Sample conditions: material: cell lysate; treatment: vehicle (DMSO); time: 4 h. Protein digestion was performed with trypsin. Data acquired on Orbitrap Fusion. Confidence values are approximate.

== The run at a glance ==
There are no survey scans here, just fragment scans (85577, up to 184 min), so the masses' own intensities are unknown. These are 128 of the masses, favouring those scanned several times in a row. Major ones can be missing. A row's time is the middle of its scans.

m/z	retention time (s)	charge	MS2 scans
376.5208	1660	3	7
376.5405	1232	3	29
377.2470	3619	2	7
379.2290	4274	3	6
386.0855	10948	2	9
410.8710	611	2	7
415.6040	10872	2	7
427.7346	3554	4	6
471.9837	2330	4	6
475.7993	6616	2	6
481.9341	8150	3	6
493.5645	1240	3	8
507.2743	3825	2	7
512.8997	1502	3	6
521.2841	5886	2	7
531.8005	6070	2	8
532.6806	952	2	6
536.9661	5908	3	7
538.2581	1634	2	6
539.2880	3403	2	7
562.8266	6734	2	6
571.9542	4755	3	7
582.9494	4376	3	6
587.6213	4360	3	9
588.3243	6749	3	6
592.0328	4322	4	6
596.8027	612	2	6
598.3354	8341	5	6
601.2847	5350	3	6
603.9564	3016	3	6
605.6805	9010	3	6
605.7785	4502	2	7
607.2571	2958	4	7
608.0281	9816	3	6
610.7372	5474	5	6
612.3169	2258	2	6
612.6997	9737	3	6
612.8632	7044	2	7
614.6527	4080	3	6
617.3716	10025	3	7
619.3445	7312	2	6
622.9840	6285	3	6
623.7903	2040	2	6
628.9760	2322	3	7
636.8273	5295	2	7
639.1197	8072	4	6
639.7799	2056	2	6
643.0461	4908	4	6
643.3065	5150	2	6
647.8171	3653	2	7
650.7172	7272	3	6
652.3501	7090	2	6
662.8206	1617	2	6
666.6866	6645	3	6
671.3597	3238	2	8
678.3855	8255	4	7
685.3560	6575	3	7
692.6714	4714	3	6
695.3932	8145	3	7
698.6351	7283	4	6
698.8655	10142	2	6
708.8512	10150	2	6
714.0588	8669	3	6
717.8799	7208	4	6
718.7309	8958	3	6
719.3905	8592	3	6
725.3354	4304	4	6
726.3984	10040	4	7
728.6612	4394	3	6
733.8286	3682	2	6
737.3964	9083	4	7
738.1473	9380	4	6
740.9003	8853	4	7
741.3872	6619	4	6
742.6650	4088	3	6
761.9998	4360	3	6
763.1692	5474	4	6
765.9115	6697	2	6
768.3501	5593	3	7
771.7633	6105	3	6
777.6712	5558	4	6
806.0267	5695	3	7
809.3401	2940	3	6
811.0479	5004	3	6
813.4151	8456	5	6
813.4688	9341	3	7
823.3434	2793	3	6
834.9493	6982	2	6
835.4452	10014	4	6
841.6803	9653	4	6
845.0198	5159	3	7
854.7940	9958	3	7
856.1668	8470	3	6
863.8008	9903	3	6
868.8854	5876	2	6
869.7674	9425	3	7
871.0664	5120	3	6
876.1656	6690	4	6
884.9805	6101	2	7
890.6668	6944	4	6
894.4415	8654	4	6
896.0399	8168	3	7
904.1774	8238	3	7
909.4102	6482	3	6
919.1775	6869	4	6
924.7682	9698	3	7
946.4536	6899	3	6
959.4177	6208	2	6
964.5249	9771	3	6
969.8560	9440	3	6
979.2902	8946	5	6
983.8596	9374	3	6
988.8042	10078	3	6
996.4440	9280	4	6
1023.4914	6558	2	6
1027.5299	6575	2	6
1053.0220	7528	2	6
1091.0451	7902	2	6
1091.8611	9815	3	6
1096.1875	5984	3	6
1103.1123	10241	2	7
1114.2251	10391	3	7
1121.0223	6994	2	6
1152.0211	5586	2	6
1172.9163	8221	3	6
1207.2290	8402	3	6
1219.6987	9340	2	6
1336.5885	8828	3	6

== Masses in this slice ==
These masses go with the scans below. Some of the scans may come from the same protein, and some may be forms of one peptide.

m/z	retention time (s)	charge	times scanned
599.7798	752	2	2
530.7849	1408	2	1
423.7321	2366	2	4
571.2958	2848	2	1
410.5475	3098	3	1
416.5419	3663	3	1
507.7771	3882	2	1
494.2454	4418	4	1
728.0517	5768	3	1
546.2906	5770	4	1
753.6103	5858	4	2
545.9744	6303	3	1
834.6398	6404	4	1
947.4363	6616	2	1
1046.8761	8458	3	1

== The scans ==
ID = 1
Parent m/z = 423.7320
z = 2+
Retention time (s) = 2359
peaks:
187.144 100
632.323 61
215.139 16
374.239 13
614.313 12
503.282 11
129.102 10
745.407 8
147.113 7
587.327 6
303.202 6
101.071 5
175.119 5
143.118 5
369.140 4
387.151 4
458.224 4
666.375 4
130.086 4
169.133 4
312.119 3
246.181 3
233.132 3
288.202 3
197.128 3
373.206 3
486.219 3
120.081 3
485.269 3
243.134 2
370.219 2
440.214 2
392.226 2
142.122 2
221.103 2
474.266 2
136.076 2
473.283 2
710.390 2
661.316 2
Assigned peaks:
147.113: y1
246.181: y2
303.202: y3
374.239: y4
503.282: y5
632.323: y6
745.407: y7
373.206: y7(2+)
215.139: b2
129.102: y1-H2O
130.086: y1-NH3
485.269: y5-H2O
614.313: y6-H2O
197.128: b2-H2O
187.144: a2
243.134: internal LE
387.151: internal EEAG
Best match: TLEEAGVK, probability 99%

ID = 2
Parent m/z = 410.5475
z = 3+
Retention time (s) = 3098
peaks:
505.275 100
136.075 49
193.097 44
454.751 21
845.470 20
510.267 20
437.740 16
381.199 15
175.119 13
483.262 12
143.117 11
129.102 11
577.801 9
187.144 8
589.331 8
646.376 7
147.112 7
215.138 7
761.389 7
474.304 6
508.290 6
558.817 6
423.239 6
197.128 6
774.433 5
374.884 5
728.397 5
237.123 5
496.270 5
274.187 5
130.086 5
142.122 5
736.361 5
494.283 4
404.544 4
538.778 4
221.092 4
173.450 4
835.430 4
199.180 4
Assigned peaks:
175.119: y1
274.187: y2
474.304: y4
589.331: y5
454.751: y7(2+)
505.275: y8(2+)
221.092: b2
496.270: y8-H2O(2+)
577.801: y9-H2O(2+)
193.097: a2
404.544: parent-H2O(3+)
136.075: imm. Y
Best match: GYTYRDTVVR, probability 99%

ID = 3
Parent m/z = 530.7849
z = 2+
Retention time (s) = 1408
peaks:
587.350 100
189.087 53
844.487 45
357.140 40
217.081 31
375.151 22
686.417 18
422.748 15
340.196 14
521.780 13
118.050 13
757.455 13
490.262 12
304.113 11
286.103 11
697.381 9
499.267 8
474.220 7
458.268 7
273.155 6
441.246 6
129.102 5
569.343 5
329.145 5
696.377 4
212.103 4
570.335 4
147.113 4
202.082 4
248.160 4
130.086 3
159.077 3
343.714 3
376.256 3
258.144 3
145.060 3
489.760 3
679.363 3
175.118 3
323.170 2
Assigned peaks:
175.118: y1
587.350: y5
686.417: y6
343.714: y6(2+)
159.077: b2
375.151: b4
474.220: b5
569.343: y5-H2O
357.140: b4-H2O
521.780: parent-H2O(2+)
145.060: internal GS
189.087: internal SE-CO
217.081: internal SE
Best match: TGSEVALEVR, probability 40%

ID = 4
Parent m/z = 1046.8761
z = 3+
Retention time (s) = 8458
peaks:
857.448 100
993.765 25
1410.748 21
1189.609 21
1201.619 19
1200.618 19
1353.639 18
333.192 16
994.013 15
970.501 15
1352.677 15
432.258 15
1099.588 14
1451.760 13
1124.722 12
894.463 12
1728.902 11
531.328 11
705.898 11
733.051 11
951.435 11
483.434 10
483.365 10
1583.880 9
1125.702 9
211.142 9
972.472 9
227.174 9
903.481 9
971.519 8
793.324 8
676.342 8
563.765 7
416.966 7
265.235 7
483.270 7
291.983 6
Assigned peaks:
333.192: y2
432.258: y3
531.328: y4
857.448: y7
1099.588: y9
1200.618: y10
1410.748: y12
705.898: y12(2+)
227.174: b2
1189.609: b11
1352.677: b12
1451.760: b13
211.142: internal PL
1201.619: y10 iso1
Best match: LLVPHSDIENAYVYNPLTEIPNDVVWK, probability 90%

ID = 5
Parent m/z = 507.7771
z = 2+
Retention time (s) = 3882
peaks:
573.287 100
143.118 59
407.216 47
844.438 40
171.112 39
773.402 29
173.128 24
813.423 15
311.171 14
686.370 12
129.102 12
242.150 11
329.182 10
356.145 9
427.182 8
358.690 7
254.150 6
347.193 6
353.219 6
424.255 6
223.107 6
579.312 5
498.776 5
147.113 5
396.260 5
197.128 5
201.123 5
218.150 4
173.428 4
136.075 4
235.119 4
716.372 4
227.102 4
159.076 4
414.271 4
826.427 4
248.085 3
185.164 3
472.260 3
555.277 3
Assigned peaks:
147.113: y1
218.150: y2
347.193: y3
573.287: y5
686.370: y6
773.402: y7
844.438: y8
171.112: b2
242.150: b3
329.182: b4
129.102: y1-H2O
201.123: y2-NH3
555.277: y5-H2O
826.427: y8-H2O
311.171: b4-H2O
424.255: b5-H2O
143.118: a2
498.776: parent-H2O(2+)
159.076: internal AS
227.102: internal PE
356.145: internal PEE
427.182: internal PEEA
Best match: GLASIPEEAK, probability 99%

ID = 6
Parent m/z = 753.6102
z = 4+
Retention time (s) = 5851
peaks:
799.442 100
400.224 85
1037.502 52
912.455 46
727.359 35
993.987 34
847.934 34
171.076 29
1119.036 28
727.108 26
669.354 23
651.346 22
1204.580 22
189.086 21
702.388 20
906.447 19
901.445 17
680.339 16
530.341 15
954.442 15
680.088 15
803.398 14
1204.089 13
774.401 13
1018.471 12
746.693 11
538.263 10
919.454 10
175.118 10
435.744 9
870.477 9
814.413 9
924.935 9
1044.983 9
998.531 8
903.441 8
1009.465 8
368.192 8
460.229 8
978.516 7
Assigned peaks: none
Best match: no peptide assigned

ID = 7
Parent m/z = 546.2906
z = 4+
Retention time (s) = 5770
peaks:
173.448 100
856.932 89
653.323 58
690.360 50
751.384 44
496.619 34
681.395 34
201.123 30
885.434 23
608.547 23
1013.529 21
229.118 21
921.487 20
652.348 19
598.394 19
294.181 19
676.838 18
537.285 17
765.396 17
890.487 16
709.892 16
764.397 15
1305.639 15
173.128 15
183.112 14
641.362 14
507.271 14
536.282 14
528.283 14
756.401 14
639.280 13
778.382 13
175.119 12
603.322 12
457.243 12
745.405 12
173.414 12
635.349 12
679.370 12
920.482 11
Assigned peaks:
294.181: y2
457.243: y3
528.283: y4
641.362: y5
756.401: y6
885.434: y7
1013.529: y8
507.271: y8(2+)
1305.639: y10
653.323: y10(2+)
751.384: y12(2+)
856.932: y14(2+)
690.360: y17(3+)
229.118: b2
681.395: b6
201.123: a2
Best match: LDLKPNPVYEKEDIAYFK, probability 99%

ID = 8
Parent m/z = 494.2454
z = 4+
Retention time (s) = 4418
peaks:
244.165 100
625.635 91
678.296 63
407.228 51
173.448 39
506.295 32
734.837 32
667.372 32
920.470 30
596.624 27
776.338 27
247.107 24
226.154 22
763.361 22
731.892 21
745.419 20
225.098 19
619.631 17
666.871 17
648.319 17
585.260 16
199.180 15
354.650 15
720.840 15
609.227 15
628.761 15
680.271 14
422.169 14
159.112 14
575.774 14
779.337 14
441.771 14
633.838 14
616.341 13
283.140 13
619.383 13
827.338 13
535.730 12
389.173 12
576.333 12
Assigned peaks:
244.165: y2
407.228: y3
506.295: y4
619.383: y5
920.470: y8
596.624: y16(3+)
625.635: y17(3+)
827.338: b8
585.260: b11(2+)
678.296: b13(2+)
734.837: b14(2+)
226.154: y2-H2O
159.112: a2
225.098: internal SH
Best match: VSHDMADAVKDADIVYPK, probability 75%

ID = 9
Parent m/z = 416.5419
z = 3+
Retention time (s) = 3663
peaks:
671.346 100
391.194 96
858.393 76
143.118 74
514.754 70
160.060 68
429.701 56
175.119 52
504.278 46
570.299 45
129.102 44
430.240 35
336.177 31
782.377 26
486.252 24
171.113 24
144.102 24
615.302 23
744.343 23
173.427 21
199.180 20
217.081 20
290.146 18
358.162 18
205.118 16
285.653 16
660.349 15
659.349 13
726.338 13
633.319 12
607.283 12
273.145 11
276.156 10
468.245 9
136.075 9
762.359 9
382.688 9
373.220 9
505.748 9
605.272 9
Assigned peaks:
175.119: y1
290.146: y2
391.194: y3
504.278: y4
633.319: y5
762.359: y6
486.252: b4
615.302: b5
744.343: b6
468.245: b4-H2O
726.338: b6-H2O
217.081: a2
Best match: DEKIEELTDR, probability 99%

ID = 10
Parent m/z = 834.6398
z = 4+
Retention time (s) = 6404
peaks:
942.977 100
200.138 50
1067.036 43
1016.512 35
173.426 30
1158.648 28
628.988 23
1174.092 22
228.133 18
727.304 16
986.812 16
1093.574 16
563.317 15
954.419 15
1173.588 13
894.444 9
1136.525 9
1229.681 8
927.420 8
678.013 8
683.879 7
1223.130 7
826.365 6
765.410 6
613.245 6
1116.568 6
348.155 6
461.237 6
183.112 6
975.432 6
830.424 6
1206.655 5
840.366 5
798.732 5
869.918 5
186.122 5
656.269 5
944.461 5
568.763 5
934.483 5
Assigned peaks: none
Best match: none found

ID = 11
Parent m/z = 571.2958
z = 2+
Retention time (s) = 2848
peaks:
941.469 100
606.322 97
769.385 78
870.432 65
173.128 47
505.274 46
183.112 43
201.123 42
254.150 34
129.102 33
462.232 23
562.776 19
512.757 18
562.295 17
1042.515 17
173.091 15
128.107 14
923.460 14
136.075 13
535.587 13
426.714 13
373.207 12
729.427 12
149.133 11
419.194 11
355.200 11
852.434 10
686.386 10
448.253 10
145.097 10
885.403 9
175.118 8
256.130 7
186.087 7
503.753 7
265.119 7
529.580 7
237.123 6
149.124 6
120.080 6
Assigned peaks:
175.118: y1
448.253: y4
505.274: y5
606.322: y6
769.385: y7
870.432: y8
941.469: y9
1042.515: y10
201.123: b2
373.207: b4
426.714: y8-H2O(2+)
923.460: y9-H2O
462.232: y9-H2O(2+)
512.757: y10-H2O(2+)
183.112: b2-H2O
254.150: b3-H2O
355.200: b4-H2O
173.128: a2
562.295: parent-H2O(2+)
562.776: parent-NH3(2+)
145.097: internal TA-CO
173.091: internal TA
237.123: internal TY-CO
265.119: internal TY
136.075: imm. Y
Best match: VTATYTGSVSR, probability 99%

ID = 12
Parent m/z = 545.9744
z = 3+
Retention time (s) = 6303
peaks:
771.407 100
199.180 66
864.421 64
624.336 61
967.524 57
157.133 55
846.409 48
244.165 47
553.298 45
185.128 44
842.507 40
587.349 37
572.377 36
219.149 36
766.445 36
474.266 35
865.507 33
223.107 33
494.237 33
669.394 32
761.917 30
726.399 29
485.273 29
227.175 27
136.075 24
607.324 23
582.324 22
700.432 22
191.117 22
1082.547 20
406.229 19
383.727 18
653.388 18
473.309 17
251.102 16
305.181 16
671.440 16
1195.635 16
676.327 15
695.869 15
Assigned peaks:
305.181: y3
406.229: y4
553.298: y5
624.336: y6
771.407: y7
967.524: y9
1082.547: y10
1195.635: y11
726.399: y14(2+)
761.917: y15(2+)
185.128: b2
669.394: b7
766.445: b8
383.727: b8(2+)
865.507: b9
157.133: a2
Best match: LAAGKLDPVFAFTTGK, probability 99%

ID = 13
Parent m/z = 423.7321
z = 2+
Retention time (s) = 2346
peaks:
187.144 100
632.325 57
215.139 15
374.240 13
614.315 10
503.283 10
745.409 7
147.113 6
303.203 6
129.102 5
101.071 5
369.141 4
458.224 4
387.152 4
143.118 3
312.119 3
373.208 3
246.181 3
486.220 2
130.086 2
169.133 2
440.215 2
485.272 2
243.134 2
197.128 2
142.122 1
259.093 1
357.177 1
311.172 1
The same precursor as scan 1 and at about the same time. Recurring here: that scan's y1, y2, y3, y4, y5, y6, y7 and y7(2+).
Assigned peaks:
147.113: y1
246.181: y2
303.203: y3
374.240: y4
503.283: y5
632.325: y6
745.409: y7
373.208: y7(2+)
215.139: b2
129.102: y1-H2O
130.086: y1-NH3
485.272: y5-H2O
614.315: y6-H2O
197.128: b2-H2O
187.144: a2
243.134: internal LE
259.093: internal EE
357.177: internal EAGV
387.152: internal EEAG
Best match: TLEEAGVK, probability 99%

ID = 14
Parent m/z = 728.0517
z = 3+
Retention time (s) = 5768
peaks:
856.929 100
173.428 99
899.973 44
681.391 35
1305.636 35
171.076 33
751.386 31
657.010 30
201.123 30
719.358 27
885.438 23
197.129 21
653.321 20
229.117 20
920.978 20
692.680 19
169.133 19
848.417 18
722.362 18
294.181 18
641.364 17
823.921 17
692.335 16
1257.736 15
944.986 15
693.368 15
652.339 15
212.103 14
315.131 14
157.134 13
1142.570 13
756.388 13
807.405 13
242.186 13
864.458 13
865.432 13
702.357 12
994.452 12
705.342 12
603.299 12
The same neutral mass as scan 7, in a different charge state and at about the same time. The peaks in common include that scan's y2, y5, y6, y7, y10, y10(2+), y12(2+) and y14(2+).
Assigned peaks:
294.181: y2
641.364: y5
756.388: y6
885.438: y7
1142.570: y9
1305.636: y10
653.321: y10(2+)
751.386: y12(2+)
856.929: y14(2+)
920.978: y15(2+)
229.117: b2
681.391: b6
944.986: b16(2+)
848.417: y14-NH3(2+)
201.123: a2
169.133: internal PV-CO
197.129: internal PV
212.103: internal PN
242.186: internal LK
Best match: LDLKPNPVYEKEDIAYFK, probability 99%

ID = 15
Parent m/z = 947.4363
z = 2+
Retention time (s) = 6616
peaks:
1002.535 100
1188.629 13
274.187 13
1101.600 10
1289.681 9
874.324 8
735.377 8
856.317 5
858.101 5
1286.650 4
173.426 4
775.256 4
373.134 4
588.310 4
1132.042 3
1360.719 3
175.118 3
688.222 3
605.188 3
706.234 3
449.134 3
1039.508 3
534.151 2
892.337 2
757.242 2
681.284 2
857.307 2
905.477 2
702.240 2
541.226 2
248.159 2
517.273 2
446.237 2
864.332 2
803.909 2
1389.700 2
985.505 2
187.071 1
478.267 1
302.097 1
Assigned peaks:
175.118: y1
274.187: y2
446.237: y4
517.273: y5
588.310: y6
735.377: y7
905.477: y9
1002.535: y10
1101.600: y11
1188.629: y12
1289.681: y13
1360.719: y14
373.134: b4
534.151: b5
605.188: b6
706.234: b7
892.337: b9
985.505: y10-NH3
688.222: b7-H2O
775.256: b8-H2O
874.324: b9-H2O
187.071: internal GE
302.097: internal GED
449.134: internal DC[+58.0055]AT
Best match: AGEDC[+58.0055]ATSVPGIFAAGDVR, probability 90%

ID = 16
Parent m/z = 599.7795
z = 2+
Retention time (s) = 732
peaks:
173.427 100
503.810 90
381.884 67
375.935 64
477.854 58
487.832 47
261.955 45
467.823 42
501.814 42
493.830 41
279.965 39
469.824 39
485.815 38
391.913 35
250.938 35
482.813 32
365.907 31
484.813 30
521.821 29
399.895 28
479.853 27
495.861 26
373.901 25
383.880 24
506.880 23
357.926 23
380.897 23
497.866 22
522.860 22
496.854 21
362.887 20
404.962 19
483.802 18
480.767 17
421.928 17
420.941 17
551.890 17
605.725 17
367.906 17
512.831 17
Assigned peaks: none
Best match: unknown

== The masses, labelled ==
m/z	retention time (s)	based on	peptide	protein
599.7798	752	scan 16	unknown	-
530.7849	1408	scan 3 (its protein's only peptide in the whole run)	TGSEVALEVR (only a guess)	ATP-binding cassette domain-containing protein (A0AA41K8R1), if the peptide is right (rests on one peptide)
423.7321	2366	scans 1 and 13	TLEEAGVK	grpE
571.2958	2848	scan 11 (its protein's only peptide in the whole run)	VTATYTGSVSR	DUF4163 domain-containing protein (A0ABV1DBX3) (rests on one peptide)
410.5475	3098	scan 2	GYTYRDTVVR	grpE
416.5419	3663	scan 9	DEKIEELTDR	grpE
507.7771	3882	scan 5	GLASIPEEAK	grpE
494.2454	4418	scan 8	VSHDMADAVKDADIVYPK (uncertain)	-
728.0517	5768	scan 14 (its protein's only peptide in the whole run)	LDLKPNPVYEKEDIAYFK	M18 family aminopeptidase (C0DAE8) (rests on one peptide)
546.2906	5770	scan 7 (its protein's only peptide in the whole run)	LDLKPNPVYEKEDIAYFK	M18 family aminopeptidase (C0DAE8) (rests on one peptide)
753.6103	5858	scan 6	unknown	-
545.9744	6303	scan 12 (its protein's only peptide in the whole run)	LAAGKLDPVFAFTTGK	SCP-2 sterol transfer family protein (A0AA41FE61) (rests on one peptide)
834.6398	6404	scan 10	unknown	-
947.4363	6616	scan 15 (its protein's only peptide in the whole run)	AGEDC[+58.0055]ATSVPGIFAAGDVR	trxB (rests on one peptide)
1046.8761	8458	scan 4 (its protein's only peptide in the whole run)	LLVPHSDIENAYVYNPLTEIPNDVVWK	Putative sulfurtransferase DndC (C0CT99) (rests on one peptide)

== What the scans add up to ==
- Scans 1, 2, 5, 9 and 13: 4 peptides of Protein GrpE (grpE, C0D4R6, [Clostridium] asparagiforme). These scans cover residues 79-88, 132-141, 159-166 and 203-212 of its 220 residues.